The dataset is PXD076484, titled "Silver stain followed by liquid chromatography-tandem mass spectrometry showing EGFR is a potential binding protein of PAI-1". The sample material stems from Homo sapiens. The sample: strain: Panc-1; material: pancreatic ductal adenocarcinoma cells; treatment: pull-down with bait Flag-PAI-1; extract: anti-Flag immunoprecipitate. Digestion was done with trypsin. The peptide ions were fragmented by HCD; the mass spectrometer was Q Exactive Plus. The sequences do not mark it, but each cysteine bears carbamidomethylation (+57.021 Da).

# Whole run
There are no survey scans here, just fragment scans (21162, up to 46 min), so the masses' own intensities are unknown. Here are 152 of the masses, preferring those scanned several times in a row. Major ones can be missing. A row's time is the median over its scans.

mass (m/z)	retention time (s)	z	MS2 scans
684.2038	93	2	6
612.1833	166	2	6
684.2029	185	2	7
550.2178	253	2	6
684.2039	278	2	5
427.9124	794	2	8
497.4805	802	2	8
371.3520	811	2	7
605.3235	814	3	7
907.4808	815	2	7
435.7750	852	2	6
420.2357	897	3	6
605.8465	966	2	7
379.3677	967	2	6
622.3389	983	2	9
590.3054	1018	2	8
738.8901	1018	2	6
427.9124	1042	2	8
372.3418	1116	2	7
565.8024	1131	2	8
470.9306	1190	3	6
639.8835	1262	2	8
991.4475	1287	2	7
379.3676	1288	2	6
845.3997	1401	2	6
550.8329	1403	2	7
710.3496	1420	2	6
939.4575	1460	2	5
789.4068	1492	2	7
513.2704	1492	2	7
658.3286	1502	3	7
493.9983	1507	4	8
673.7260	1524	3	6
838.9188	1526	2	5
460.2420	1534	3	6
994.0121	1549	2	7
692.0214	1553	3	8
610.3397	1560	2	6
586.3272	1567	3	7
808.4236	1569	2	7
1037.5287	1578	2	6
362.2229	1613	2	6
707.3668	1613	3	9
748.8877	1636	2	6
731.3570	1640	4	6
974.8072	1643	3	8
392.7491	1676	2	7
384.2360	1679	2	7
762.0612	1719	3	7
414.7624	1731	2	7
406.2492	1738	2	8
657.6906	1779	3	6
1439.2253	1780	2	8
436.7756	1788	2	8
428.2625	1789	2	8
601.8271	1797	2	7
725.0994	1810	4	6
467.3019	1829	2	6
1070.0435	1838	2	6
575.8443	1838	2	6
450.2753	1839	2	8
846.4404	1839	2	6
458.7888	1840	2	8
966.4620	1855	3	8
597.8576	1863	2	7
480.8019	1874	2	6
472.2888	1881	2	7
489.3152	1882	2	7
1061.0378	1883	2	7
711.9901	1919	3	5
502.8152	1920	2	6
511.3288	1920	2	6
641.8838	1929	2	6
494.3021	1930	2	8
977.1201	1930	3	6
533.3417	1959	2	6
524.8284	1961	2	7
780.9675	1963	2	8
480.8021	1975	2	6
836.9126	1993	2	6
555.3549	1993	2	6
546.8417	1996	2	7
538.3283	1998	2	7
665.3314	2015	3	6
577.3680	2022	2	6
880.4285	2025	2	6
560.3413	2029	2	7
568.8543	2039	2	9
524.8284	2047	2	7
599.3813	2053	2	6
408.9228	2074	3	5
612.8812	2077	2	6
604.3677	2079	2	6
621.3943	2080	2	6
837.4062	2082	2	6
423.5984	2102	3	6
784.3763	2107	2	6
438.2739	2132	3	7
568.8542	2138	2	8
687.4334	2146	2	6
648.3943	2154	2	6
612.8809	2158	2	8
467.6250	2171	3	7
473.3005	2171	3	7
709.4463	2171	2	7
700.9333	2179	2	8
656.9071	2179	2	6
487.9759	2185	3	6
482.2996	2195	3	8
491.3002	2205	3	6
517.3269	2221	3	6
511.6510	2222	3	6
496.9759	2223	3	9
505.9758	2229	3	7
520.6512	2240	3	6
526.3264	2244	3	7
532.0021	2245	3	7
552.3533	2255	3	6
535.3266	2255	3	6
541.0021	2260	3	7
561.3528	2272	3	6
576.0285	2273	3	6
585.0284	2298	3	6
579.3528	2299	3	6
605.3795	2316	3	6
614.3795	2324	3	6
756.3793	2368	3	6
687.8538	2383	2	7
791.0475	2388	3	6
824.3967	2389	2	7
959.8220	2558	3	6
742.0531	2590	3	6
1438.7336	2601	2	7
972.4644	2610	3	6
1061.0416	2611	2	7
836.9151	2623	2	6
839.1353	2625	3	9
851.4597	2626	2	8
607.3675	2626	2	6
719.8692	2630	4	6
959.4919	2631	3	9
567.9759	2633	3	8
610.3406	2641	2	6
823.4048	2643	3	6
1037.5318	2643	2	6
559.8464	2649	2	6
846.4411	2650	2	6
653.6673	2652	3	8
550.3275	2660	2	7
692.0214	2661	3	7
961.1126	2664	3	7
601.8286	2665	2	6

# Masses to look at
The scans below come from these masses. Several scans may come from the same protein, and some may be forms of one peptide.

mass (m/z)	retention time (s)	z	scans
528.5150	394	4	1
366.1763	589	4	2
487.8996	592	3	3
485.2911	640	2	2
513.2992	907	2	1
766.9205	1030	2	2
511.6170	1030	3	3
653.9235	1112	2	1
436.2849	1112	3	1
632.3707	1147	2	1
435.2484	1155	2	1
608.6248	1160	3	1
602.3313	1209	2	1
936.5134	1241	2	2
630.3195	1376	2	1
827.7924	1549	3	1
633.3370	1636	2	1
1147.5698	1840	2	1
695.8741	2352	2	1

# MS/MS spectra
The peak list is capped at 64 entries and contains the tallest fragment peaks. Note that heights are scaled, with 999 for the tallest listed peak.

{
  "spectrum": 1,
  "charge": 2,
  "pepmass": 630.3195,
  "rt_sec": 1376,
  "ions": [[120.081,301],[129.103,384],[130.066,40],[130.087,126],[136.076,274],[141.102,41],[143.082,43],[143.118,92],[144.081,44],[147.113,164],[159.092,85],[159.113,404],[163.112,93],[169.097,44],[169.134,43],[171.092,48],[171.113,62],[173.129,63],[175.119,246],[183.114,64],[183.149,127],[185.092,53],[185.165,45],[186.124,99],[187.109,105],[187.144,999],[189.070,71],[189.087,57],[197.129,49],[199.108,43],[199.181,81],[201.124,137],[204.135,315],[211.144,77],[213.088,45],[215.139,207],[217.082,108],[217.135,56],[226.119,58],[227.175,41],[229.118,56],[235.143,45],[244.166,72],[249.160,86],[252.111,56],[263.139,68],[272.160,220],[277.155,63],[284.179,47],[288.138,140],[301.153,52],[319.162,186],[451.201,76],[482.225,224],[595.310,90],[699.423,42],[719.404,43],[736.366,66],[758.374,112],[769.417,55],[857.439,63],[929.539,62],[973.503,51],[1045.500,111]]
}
Fragment assignments: 129.103 [y1-H2O] | 130.087 [y1-NH3] | 136.076 [immonium Y] | 143.118 [LG-CO internal] | 147.113 [y1] | 171.113 [LG internal] | 186.124 [y2-H2O] | 187.109 [y2-NH3] | 187.144 [a2] | 189.070 [GM internal] | 197.129 [b2-H2O] | 204.135 [y2] | 215.139 [b2] | 235.143 [VY-CO internal] | 244.166 [a3] | 249.160 [YI-CO internal] | 263.139 [VY internal] | 272.160 [b3] | 277.155 [YI internal] | 288.138 [GMV internal] | 301.153 [y3-H2O] | 319.162 [y3] | 451.201 [GMVY internal] | 482.225 [y4] | 595.310 [y5] | 758.374 [y6] | 857.439 [y7] | 1045.500 [y9]
Sequences that fit:
#1 TLGMVYIYDGK, probability 99%

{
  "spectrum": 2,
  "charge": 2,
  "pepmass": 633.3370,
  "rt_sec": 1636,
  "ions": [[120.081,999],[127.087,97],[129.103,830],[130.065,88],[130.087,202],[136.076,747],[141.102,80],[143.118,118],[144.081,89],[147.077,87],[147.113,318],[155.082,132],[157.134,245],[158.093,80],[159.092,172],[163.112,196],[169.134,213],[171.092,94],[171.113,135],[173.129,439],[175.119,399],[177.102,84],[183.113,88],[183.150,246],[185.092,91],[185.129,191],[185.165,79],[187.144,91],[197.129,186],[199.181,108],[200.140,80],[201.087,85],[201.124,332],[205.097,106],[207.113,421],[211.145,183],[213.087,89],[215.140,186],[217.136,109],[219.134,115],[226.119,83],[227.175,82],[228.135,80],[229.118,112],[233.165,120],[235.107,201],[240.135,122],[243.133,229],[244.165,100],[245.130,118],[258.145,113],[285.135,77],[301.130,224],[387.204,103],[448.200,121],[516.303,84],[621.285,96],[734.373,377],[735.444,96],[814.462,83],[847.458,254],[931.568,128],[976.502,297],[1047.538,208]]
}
Fragment assignments: 120.081 [immonium F] | 201.124 [y2-H2O] | 219.134 [y2] | 387.204 [b3-H2O] | 621.285 [b5] | 734.373 [b6] | 847.458 [b7] | 976.502 [b8] | 1047.538 [b9]
Sequences that fit:
#1 KFESEILEAIS, probability 98%

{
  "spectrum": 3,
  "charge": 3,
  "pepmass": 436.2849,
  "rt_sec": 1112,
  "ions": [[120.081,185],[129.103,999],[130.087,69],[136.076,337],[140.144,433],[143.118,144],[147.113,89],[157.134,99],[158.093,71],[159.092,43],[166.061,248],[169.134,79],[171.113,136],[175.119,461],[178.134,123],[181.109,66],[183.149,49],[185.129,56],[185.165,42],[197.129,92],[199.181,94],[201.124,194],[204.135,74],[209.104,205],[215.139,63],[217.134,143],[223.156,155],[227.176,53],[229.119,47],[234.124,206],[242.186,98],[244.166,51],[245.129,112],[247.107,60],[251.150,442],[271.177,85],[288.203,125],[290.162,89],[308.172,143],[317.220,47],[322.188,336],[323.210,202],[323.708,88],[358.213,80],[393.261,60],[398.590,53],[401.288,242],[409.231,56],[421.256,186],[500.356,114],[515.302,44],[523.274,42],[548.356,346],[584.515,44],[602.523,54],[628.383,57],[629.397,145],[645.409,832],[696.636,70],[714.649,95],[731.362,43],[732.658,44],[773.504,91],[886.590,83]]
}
Fragment assignments: 120.081 [immonium F] | 143.118 [AV-CO internal] | 158.093 [y1-NH3] | 171.113 [AV internal] | 175.119 [y1] | 181.109 [HA-CO internal] | 199.181 [LL-CO internal] | 209.104 [HA internal] | 217.134 [PF-CO internal] | 223.156 [a2] | 227.176 [LL internal] | 242.186 [LK internal] | 245.129 [PF internal] | 251.150 [b2] | 271.177 [y2-NH3] | 288.203 [y2] | 308.172 [HAV internal] | 322.188 [b3] | 323.210 [y5(2+)] | 358.213 [PFL internal] | 393.261 [a4] | 398.590 [y10(3+)] | 401.288 [y3] | 421.256 [b4] | 548.356 [y4] | 628.383 [y5-NH3] | 645.409 [y5] | 773.504 [y6] | 886.590 [y7]
Sequences that fit:
#1 LHAVLKPFLLR, probability 99%

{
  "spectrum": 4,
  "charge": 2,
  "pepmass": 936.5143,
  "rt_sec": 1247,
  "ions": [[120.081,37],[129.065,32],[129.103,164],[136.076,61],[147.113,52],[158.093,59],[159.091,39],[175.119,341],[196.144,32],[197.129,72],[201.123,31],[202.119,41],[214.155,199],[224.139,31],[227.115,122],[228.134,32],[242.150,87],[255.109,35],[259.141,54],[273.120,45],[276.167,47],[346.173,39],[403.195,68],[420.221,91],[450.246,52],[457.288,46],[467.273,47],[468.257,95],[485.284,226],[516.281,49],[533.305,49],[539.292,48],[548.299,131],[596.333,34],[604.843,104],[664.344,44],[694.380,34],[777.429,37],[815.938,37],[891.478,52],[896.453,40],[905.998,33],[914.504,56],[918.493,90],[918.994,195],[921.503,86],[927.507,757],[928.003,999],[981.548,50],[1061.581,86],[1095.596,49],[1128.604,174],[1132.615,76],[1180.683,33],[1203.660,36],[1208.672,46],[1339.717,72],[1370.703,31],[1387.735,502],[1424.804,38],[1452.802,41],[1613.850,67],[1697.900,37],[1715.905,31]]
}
Fragment assignments: 129.065 [AG internal] | 158.093 [y1-NH3] | 175.119 [y1] | 201.123 [IS internal] | 214.155 [a2] | 224.139 [b2-H2O] | 228.134 [IN internal] | 242.150 [b2] | 259.141 [y2-NH3] | 276.167 [y2] | 346.173 [y3-NH3] | 403.195 [y4-NH3] | 420.221 [y4] | 457.288 [a4] | 467.273 [b4-H2O] | 468.257 [b4-NH3] | 485.284 [b4] | 516.281 [y5-NH3] | 533.305 [y5] | 539.292 [b11-H2O(2+)] | 548.299 [b11(2+)] | 596.333 [b12-NH3(2+)] | 604.843 [b12(2+)] | 664.344 [y6] | 694.380 [y14(2+)] | 777.429 [y7] | 815.938 [y16(2+)] | 891.478 [y8] | 927.507 [parent-H2O(2+)] | 928.003 [parent-NH3(2+)] | 981.548 [b10] | 1061.581 [y10] | 1095.596 [b11] | 1132.615 [y11] | 1180.683 [a12] | 1203.660 [y12] | 1208.672 [b12] | 1339.717 [b13] | 1370.703 [y14-NH3] | 1387.735 [y14] | 1424.804 [a14] | 1452.802 [b14] | 1613.850 [y16-NH3] | 1697.900 [b17]
Sequences that fit:
#1 QISRPSAAGINLMIGSTR, probability 99%

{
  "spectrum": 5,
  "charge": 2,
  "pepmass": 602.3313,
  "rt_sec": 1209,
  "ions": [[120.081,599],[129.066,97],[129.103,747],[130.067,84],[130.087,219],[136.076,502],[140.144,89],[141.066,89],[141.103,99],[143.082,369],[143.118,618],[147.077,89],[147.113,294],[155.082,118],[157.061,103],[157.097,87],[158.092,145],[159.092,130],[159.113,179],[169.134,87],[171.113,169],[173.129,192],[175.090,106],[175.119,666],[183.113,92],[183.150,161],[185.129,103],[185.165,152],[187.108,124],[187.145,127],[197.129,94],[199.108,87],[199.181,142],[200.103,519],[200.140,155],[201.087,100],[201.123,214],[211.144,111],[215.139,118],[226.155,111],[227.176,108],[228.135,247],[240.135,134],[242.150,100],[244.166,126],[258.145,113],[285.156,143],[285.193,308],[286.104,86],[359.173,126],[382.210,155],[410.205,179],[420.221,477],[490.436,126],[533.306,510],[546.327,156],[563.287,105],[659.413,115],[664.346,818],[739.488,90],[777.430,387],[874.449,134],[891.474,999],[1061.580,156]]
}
Compared with scan 4, this peptide measures about 668.37 Da lighter. Shared peaks include that scan's y1, y4, y5, y6, y7, y8 and y10.
Fragment assignments: 143.082 [b2] | 158.092 [y1-NH3] | 175.119 [y1] | 200.103 [b3] | 240.135 [IGS-H2O internal] | 242.150 [AGI internal] | 258.145 [IGS internal] | 285.156 [GIN internal] | 359.173 [NLM internal] | 410.205 [b5-NH3] | 420.221 [y4] | 533.306 [y5] | 664.346 [y6] | 777.430 [y7] | 874.449 [y8-NH3] | 891.474 [y8] | 1061.580 [y10]
Sequences that fit:
#1 AAGINLMIGSTR, probability 99%

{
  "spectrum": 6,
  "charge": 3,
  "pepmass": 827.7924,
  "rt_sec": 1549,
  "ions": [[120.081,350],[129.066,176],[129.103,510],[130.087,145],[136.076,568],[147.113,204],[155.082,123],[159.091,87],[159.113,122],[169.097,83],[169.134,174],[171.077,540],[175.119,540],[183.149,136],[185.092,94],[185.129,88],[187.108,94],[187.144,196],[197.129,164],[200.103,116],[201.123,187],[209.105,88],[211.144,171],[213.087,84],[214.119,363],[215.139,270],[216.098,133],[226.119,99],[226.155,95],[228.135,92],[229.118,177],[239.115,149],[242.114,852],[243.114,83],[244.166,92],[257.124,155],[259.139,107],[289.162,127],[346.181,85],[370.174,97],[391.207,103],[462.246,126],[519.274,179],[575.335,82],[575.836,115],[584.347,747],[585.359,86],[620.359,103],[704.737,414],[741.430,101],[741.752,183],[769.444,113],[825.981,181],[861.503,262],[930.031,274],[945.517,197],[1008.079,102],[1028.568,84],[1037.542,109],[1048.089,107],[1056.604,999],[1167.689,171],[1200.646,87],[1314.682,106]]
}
Fragment assignments: 129.066 [GA internal] | 155.082 [PG internal] | 171.077 [b2] | 175.119 [y1] | 185.129 [AL internal] | 187.144 [TL-CO internal] | 197.129 [TL-H2O internal] | 200.103 [AQ internal] | 201.123 [TV internal] | 209.105 [HA internal] | 214.119 [a3] | 215.139 [TL internal] | 226.119 [QP internal] | 229.118 [VE internal] | 242.114 [b3] | 257.124 [GAQ internal] | 370.174 [b4] | 391.207 [PGVH internal] | 462.246 [PGVHA internal] | 575.335 [PGVHAL internal] | 575.836 [y10-NH3(2+)] | 584.347 [y10(2+)] | 769.444 [y13(2+)] | 825.981 [y14(2+)] | 861.503 [y15(2+)] | 930.031 [y16(2+)] | 1008.079 [y18(2+)] | 1048.089 [y19-NH3(2+)] | 1056.604 [y19(2+)] | 1167.689 [y10] | 1314.682 [b13]
Sequences that fit:
#1 [Acetyl]-AGAQPGVHALQLEPPTVVETLRR, probability 90%

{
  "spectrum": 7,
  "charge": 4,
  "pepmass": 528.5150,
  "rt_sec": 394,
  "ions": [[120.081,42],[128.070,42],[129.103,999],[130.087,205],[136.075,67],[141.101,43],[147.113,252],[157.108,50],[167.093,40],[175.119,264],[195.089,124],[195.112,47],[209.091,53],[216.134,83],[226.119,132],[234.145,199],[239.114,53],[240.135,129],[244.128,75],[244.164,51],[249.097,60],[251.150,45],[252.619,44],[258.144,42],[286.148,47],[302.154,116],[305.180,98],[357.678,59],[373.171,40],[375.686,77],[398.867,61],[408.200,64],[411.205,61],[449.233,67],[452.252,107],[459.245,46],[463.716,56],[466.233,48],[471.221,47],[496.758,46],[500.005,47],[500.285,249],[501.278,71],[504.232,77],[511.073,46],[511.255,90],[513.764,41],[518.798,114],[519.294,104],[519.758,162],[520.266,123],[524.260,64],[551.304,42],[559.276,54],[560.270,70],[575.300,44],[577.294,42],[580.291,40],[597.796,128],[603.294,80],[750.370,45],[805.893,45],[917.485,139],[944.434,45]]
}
Fragment assignments: 129.103 [y1-H2O] | 130.087 [y1-NH3] | 147.113 [y1] | 216.134 [a2] | 226.119 [b2-H2O] | 234.145 [y2] | 244.128 [b2] | 357.678 [y6(2+)] | 373.171 [b3] | 398.867 [y10(3+)] | 408.200 [y7(2+)] | 449.233 [y4] | 463.716 [y8-H2O(2+)] | 520.266 [y9-H2O(2+)] | 524.260 [parent-NH3(4+)] | 559.276 [y5-H2O] | 560.270 [y5-NH3] | 575.300 [b10-H2O(2+)] | 577.294 [y5] | 580.291 [y15(3+)] | 597.796 [y10(2+)] | 805.893 [y14(2+)] | 944.434 [y8]
Sequences that fit:
#1 DKEKESTVHIETHQNTSK, probability 99%
Probable second peptide in the scan: HGATHVFASK/2 at m/z 527.78, with 195.089 [b2] | 305.180 [y3] | 452.252 [y4] | 504.232 [b5] | 603.294 [b6] | 750.370 [b7] | 917.485 [y9]

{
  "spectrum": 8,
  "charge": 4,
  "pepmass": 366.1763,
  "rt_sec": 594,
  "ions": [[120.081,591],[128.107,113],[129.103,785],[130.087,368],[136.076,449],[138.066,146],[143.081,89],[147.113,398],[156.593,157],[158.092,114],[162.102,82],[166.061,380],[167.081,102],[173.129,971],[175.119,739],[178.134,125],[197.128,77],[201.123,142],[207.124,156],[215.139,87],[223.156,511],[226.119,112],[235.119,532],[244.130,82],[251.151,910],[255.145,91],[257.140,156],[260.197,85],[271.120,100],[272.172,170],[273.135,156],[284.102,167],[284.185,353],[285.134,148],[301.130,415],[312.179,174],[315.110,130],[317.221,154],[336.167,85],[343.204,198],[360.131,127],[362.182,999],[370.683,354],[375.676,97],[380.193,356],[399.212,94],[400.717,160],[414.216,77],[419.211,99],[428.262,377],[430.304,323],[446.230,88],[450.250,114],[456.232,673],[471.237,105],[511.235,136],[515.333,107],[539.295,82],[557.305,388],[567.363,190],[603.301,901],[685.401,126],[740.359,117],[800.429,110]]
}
Fragment assignments: 120.081 [immonium F] | 156.593 [y2(2+)] | 158.092 [y1-NH3] | 175.119 [y1] | 207.124 [PH-CO internal] | 223.156 [a2] | 235.119 [PH internal] | 251.151 [b2] | 257.140 [HF-CO internal] | 285.134 [HF internal] | 312.179 [y2] | 362.182 [b3-H2O] | 370.683 [y6(2+)] | 380.193 [b3] | 399.212 [y3] | 419.211 [y7(2+)] | 456.232 [y4] | 511.235 [b4] | 603.301 [y5] | 740.359 [y6]
Sequences that fit:
#1 HLEMNPHFGSHR, probability 99%

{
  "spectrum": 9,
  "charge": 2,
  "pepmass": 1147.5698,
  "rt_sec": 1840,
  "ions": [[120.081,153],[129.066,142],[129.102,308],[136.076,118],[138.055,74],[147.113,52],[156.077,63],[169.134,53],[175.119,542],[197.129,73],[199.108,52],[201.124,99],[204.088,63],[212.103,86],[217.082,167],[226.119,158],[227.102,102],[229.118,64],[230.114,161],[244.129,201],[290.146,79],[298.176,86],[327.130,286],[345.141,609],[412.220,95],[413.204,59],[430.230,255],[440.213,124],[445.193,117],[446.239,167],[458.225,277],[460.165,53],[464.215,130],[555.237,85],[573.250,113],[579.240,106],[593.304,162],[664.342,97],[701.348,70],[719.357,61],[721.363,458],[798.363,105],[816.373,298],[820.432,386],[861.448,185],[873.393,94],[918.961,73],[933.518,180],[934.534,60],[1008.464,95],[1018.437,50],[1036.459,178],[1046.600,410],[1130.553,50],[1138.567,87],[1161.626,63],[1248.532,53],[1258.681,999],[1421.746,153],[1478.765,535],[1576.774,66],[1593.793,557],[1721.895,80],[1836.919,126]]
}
Fragment assignments: 120.081 [immonium F] | 129.066 [b2] | 136.076 [immonium Y] | 175.119 [y1] | 201.124 [DI-CO internal] | 212.103 [b3-H2O] | 217.082 [TD internal] | 229.118 [DI internal] | 230.114 [b3] | 244.129 [DK internal] | 290.146 [y2] | 327.130 [b4-H2O] | 345.141 [b4] | 430.230 [a5] | 440.213 [b5-H2O] | 445.193 [TDID internal] | 446.239 [y4] | 458.225 [b5] | 464.215 [KN[Deamidated]GY internal] | 555.237 [b6-H2O] | 573.250 [b6] | 593.304 [y5] | 664.342 [y6] | 701.348 [b7] | 721.363 [y7] | 798.363 [b8-H2O] | 816.373 [b8] | 820.432 [y8] | 861.448 [y16(2+)] | 873.393 [b9] | 918.961 [y17(2+)] | 933.518 [y9] | 1008.464 [a10] | 1036.459 [b10] | 1046.600 [y10] | 1138.567 [parent-H2O(2+)] | 1161.626 [y11] | 1248.532 [b12] | 1258.681 [y12] | 1421.746 [y13] | 1478.765 [y14] | 1576.774 [y15-NH3] | 1593.793 [y15] | 1721.895 [y16] | 1836.919 [y17]
Sequences that fit:
#1 GATDIDKN[Deamidated]GYPDLIVGAFGVDR, probability 99%

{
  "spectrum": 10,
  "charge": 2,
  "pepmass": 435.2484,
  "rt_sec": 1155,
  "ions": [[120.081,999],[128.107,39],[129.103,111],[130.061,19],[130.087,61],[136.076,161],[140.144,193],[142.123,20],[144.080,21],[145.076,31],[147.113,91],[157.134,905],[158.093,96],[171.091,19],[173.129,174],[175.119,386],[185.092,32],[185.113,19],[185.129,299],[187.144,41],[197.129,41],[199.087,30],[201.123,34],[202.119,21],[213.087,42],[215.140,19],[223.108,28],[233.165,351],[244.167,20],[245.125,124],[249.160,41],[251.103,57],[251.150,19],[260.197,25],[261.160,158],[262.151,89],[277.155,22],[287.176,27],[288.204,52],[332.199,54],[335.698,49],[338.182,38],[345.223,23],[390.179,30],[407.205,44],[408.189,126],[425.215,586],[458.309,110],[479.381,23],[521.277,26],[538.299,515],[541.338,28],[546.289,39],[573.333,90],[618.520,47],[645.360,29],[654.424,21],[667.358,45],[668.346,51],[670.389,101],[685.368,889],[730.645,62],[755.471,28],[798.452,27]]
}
Fragment assignments: 120.081 [immonium F] | 136.076 [immonium Y] | 157.134 [a2] | 158.093 [y1-NH3] | 175.119 [y1] | 185.129 [b2] | 223.108 [YS-CO internal] | 233.165 [LF-CO internal] | 245.125 [y2-NH3] | 249.160 [LY-CO internal] | 251.103 [YS internal] | 261.160 [LF internal] | 262.151 [y2] | 277.155 [LY internal] | 332.199 [b3] | 407.205 [y3-H2O] | 408.189 [y3-NH3] | 425.215 [y3] | 521.277 [y4-NH3] | 538.299 [y4] | 667.358 [y5-H2O] | 668.346 [y5-NH3] | 685.368 [y5] | 798.452 [y6]
Sequences that fit:
#1 ALFLYSR, probability 99%

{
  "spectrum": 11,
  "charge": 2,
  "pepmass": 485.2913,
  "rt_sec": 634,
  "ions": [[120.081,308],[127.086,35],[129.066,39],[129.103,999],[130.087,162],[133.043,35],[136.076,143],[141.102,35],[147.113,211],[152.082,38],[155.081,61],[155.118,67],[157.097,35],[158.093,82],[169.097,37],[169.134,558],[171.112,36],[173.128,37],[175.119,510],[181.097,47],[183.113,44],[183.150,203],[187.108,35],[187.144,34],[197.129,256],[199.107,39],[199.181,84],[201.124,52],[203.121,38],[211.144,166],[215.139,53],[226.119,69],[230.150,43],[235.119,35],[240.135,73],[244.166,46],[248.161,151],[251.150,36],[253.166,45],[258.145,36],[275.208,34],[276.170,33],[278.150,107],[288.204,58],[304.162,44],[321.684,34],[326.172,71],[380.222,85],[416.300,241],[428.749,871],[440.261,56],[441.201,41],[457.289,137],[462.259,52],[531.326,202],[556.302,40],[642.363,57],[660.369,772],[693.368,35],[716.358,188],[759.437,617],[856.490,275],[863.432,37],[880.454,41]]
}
Fragment assignments: 158.093 [y1-NH3] | 169.134 [PV-CO internal] | 175.119 [y1] | 183.150 [a2] | 197.129 [PV internal] | 211.144 [b2] | 288.204 [y2] | 321.684 [y5-H2O(2+)] | 326.172 [PVE internal] | 380.222 [y6(2+)] | 416.300 [y3] | 428.749 [y7(2+)] | 441.201 [PVED internal] | 531.326 [y4] | 642.363 [y5-H2O] | 660.369 [y5] | 759.437 [y6] | 856.490 [y7]
Sequences that fit:
#1 LPVEDKIR, probability 99%

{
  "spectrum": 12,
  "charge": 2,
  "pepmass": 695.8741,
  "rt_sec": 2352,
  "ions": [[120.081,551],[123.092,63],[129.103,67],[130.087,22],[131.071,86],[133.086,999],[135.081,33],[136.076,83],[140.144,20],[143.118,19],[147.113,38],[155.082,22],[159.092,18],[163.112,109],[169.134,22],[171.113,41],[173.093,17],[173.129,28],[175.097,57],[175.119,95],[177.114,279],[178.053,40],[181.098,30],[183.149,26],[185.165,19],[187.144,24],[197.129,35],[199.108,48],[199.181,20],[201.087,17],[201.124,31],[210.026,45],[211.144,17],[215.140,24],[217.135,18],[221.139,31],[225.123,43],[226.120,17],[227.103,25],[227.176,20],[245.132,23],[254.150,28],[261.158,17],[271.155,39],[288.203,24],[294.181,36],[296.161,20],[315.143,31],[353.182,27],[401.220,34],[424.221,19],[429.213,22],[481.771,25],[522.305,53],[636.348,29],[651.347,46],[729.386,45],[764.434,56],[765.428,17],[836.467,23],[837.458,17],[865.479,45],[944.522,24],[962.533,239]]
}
Fragment assignments: 120.081 [immonium F] | 136.076 [immonium Y] | 175.119 [y1] | 197.129 [a2] | 225.123 [b2] | 254.150 [a3] | 288.203 [y2] | 401.220 [a4] | 429.213 [b4] | 481.771 [y8(2+)] | 522.305 [y4] | 651.347 [y5] | 764.434 [y6] | 865.479 [y7] | 944.522 [y8-H2O] | 962.533 [y8]
Sequences that fit:
#1 [Gln->pyro-Glu]-QLGFPTLEAYLR, probability 99%

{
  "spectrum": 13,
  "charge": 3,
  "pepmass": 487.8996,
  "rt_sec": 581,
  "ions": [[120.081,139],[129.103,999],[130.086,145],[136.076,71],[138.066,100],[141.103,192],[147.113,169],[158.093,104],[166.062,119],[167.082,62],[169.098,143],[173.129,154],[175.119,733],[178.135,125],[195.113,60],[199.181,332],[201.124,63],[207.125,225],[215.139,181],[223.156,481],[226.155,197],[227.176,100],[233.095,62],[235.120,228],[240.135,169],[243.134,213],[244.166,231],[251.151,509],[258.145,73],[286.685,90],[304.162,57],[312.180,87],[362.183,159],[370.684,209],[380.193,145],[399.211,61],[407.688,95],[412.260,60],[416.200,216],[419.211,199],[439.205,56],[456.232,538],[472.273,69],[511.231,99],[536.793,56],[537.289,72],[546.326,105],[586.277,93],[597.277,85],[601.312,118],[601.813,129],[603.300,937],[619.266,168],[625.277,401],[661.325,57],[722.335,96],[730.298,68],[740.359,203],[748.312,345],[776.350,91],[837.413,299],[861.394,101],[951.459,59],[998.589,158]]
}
The same neutral mass as scan 8, in a different charge state and at about the same time. Recurring here: that scan's y1, y2, y3, y4, y5, y6, y6(2+) and y7(2+).
Fragment assignments: 120.081 [immonium F] | 158.093 [y1-NH3] | 175.119 [y1] | 207.125 [PH-CO internal] | 215.139 [LE-CO internal] | 223.156 [a2] | 235.120 [PH internal] | 243.134 [LE internal] | 251.151 [b2] | 312.180 [y2] | 362.183 [b3-H2O] | 370.684 [y6(2+)] | 380.193 [b3] | 399.211 [y3] | 419.211 [y7(2+)] | 439.205 [y4-NH3] | 456.232 [y4] | 511.231 [b4] | 586.277 [y5-NH3] | 603.300 [y5] | 625.277 [b5] | 722.335 [b6] | 740.359 [y6] | 837.413 [y7] | 951.459 [y8]
Sequences that fit:
#1 HLEMNPHFGSHR, probability 99%

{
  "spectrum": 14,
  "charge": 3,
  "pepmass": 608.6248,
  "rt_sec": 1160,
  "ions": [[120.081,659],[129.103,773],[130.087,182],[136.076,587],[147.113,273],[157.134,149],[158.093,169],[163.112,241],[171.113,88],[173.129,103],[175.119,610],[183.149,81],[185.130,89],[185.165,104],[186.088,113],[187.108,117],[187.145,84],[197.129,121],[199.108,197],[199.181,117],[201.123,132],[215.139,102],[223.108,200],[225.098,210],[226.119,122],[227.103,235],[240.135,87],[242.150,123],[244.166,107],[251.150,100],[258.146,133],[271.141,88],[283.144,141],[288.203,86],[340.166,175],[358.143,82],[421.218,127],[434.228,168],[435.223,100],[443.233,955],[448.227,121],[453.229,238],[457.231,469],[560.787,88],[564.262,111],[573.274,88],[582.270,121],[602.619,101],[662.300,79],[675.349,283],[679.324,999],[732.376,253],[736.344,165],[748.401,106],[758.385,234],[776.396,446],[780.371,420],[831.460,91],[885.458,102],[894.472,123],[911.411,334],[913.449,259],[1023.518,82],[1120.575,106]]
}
Fragment assignments: 120.081 [immonium F] | 158.093 [y1-NH3] | 171.113 [TP-CO internal] | 175.119 [y1] | 199.108 [TP internal] | 227.103 [PE internal] | 340.166 [y5(2+)] | 358.143 [PEM internal] | 448.227 [b7-H2O(2+)] | 453.229 [y3] | 457.231 [b7(2+)] | 564.262 [y4-H2O] | 573.274 [b9(2+)] | 582.270 [y4] | 602.619 [parent-H2O(3+)] | 662.300 [y5-NH3] | 675.349 [b5] | 679.324 [y5] | 748.401 [a6] | 758.385 [b6-H2O] | 776.396 [b6] | 780.371 [y6] | 885.458 [a7] | 911.411 [y7] | 913.449 [b7]
Sequences that fit:
#1 FERLETHMTPEMFR, probability 99%

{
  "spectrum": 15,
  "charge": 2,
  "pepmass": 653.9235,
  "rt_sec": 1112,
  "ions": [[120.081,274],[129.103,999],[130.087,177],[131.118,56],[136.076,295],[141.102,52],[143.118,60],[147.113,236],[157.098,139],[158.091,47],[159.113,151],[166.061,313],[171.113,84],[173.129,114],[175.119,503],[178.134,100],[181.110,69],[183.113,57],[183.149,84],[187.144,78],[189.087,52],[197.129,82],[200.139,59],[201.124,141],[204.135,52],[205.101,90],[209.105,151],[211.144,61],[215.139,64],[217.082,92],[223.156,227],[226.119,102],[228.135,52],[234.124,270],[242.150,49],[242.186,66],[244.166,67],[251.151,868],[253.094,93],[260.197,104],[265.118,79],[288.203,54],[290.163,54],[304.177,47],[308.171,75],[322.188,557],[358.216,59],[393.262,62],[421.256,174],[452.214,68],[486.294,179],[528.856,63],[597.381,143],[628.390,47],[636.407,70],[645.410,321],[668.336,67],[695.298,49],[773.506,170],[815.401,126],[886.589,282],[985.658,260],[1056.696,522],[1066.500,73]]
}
Same neutral mass as scan 3, at another charge and at about the same time. Recurring here: that scan's b2, b3, b4, y1, y2, y5, y6 and y7.
Fragment assignments: 120.081 [immonium F] | 143.118 [AV-CO internal] | 158.091 [y1-NH3] | 171.113 [AV internal] | 175.119 [y1] | 181.110 [HA-CO internal] | 209.105 [HA internal] | 223.156 [a2] | 242.186 [LK internal] | 251.151 [b2] | 288.203 [y2] | 304.177 [b3-H2O] | 308.171 [HAV internal] | 322.188 [b3] | 358.216 [PFL internal] | 393.262 [a4] | 421.256 [b4] | 528.856 [y9(2+)] | 597.381 [y10(2+)] | 645.410 [y5] | 773.506 [y6] | 886.589 [y7] | 985.658 [y8] | 1056.696 [y9]
Sequences that fit:
#1 LHAVLKPFLLR, probability 99%

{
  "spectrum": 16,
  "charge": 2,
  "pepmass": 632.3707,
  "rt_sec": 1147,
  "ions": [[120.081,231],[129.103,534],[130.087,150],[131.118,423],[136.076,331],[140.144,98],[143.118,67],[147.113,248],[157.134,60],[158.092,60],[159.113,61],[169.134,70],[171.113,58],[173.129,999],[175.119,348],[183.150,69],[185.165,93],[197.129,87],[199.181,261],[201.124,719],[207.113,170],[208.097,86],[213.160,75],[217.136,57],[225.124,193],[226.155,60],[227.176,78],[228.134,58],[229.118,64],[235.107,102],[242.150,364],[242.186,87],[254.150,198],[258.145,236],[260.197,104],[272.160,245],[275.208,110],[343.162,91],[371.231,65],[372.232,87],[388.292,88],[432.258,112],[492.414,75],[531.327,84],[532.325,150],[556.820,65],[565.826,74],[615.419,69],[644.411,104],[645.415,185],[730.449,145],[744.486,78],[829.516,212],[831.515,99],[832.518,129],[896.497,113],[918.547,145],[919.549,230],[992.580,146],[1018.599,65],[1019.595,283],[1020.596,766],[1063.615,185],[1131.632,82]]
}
Fragment assignments: 129.103 [y1-H2O] | 130.087 [y1-NH3] | 136.076 [immonium Y] | 147.113 [y1] | 173.129 [a2] | 201.124 [b2] | 254.150 [b3-H2O] | 272.160 [b3] | 275.208 [y2] | 343.162 [DNI internal] | 388.292 [y3] | 615.419 [y5] | 730.449 [y6] | 829.516 [y7] | 992.580 [y8] | 1063.615 [y9]
Sequences that fit:
#1 SLAYVDNILKK, probability 99%

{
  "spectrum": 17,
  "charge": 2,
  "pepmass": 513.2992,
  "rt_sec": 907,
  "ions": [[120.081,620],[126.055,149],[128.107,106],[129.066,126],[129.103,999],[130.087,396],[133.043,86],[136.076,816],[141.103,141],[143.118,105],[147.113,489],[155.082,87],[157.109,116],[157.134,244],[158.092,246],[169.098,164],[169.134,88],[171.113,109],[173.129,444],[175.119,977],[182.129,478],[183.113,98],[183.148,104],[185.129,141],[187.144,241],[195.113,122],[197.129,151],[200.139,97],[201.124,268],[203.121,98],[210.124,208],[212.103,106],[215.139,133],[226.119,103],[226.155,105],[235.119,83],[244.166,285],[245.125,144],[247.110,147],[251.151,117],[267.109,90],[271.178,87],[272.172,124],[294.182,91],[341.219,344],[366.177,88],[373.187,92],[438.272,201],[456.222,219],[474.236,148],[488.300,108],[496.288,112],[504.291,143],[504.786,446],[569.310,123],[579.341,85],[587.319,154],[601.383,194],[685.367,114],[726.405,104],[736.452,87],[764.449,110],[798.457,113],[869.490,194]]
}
Relative to scan 10, this peptide measures about 156.10 Da heavier. Shared peaks include that scan's y1, y5 and y6. Moved by the same mass: that scan's b3 to 488.300 (b4 here).
Fragment assignments: 120.081 [immonium F] | 136.076 [immonium Y] | 157.109 [y1-H2O] | 158.092 [y1-NH3] | 175.119 [y1] | 245.125 [y2-NH3] | 488.300 [b4] | 504.291 [parent-H2O(2+)] | 504.786 [parent-NH3(2+)] | 601.383 [b5] | 685.367 [y5] | 736.452 [a6] | 764.449 [b6] | 798.457 [y6] | 869.490 [y7]
Sequences that fit:
#1 RALFLYSR, probability 99%

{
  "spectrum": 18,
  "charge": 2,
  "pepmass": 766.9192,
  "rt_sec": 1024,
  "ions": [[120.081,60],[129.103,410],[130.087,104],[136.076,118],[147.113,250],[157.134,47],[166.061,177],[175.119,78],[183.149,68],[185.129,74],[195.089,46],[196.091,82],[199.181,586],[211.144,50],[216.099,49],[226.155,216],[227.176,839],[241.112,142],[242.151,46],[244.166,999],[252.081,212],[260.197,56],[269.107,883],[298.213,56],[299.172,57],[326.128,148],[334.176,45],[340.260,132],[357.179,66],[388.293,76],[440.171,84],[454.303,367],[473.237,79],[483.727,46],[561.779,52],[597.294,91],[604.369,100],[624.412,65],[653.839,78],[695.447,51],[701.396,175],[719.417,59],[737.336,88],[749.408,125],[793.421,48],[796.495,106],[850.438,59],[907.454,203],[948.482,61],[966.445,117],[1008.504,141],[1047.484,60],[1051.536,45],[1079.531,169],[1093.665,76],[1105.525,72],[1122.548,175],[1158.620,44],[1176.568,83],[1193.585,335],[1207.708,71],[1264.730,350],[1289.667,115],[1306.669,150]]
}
Fragment assignments: 129.103 [y1-H2O] | 130.087 [y1-NH3] | 147.113 [y1] | 183.149 [LP-CO internal] | 195.089 [HG internal] | 211.144 [LP internal] | 226.155 [y2-H2O] | 241.112 [a2] | 242.151 [AGL internal] | 244.166 [y2] | 269.107 [b2] | 326.128 [b3] | 440.171 [b5] | 454.303 [y4] | 483.727 [b11(2+)] | 624.412 [y6] | 695.447 [y7] | 701.396 [y15(2+)] | 737.336 [b8] | 796.495 [y8] | 966.445 [b11] | 1051.536 [a12] | 1079.531 [b12] | 1093.665 [y11] | 1207.708 [y13] | 1264.730 [y14] | 1289.667 [b14]
Sequences that fit:
#1 MHGGGPTVTAGLPLPK, probability 99%

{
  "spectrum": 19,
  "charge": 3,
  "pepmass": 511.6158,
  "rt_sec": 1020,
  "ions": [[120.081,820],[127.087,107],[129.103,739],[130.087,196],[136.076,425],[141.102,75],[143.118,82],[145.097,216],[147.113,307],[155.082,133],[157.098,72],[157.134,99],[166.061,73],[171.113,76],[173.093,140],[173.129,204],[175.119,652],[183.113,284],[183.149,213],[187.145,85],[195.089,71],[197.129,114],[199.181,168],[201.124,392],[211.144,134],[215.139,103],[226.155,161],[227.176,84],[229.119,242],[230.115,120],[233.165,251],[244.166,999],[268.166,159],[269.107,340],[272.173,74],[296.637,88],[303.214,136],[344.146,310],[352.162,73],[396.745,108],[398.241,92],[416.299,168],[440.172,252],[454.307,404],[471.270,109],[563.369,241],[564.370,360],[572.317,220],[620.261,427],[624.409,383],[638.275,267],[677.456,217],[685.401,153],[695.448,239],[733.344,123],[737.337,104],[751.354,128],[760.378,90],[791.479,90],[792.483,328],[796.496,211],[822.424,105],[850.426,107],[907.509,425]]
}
The same neutral mass as scan 18, in a different charge state and at about the same time. The peaks in common include that scan's b5, b8, y1, y2, y4, y6, y7 and y8.
Fragment assignments: 129.103 [y1-H2O] | 130.087 [y1-NH3] | 147.113 [y1] | 226.155 [y2-H2O] | 230.115 [TAG internal] | 244.166 [y2] | 268.166 [GLP internal] | 269.107 [b2] | 440.172 [b5] | 454.307 [y4] | 620.261 [b7-H2O] | 624.409 [y6] | 638.275 [b7] | 695.448 [y7] | 737.337 [b8] | 796.496 [y8]
Sequences that fit:
#1 MHGGGPTVTAGLPLPK, probability 99%
Probable second peptide in the scan: LDDLFLKR/2 at m/z 510.30, with 175.119 [y1] | 229.119 [b2] | 303.214 [y2] | 344.146 [b3] | 416.299 [y3] | 563.369 [y4] | 791.479 [y6]

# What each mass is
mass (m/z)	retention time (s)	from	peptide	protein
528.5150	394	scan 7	DKEKESTVHIETHQNTSK	NEMF
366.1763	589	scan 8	HLEMNPHFGSHR	DHX9
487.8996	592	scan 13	HLEMNPHFGSHR	DHX9
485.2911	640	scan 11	LPVEDKIR	MTHFD1
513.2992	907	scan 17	RALFLYSR	ITGAV
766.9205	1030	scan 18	MHGGGPTVTAGLPLPK	MTHFD1
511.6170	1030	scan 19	MHGGGPTVTAGLPLPK	MTHFD1
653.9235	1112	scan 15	LHAVLKPFLLR	SMARCA1
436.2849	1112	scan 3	LHAVLKPFLLR	SMARCA1
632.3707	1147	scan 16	SLAYVDNILKK	PKN2
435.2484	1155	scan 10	ALFLYSR	ITGAV
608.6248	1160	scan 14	FERLETHMTPEMFR	DHX9
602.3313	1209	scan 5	AAGINLMIGSTR	DHX9
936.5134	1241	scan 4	QISRPSAAGINLMIGSTR	DHX9
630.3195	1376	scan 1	TLGMVYIYDGK	ITGAV
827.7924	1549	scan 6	[Acetyl]-AGAQPGVHALQLEPPTVVETLRR	PLCB3
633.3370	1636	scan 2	KFESEILEAIS	DHX9
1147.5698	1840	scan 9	GATDIDKN[Deamidated]GYPDLIVGAFGVDR	ITGAV
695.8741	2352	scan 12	[Gln->pyro-Glu]-QLGFPTLEAYLR	TDRD7

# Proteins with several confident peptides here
- Scans 1, 9, 10 and 17: 4 peptides of Integrin alpha-V (ITGAV, P06756). These scans cover residues 279-289, 440-461 and 540-547 of its 1048 residues.
- Scans 2, 4, 5, 8, 13 and 14: 5 peptides of ATP-dependent RNA helicase A (DHX9, Q08211). These scans cover residues 392-402, 669-680, 782-795 and 1137-1154 of its 1270 residues.
- Scans 11, 18 and 19: 2 peptides of C-1-tetrahydrofolate synthase, cytoplasmic (MTHFD1, P11586). These scans cover residues 706-721 and 820-827 of its 935 residues.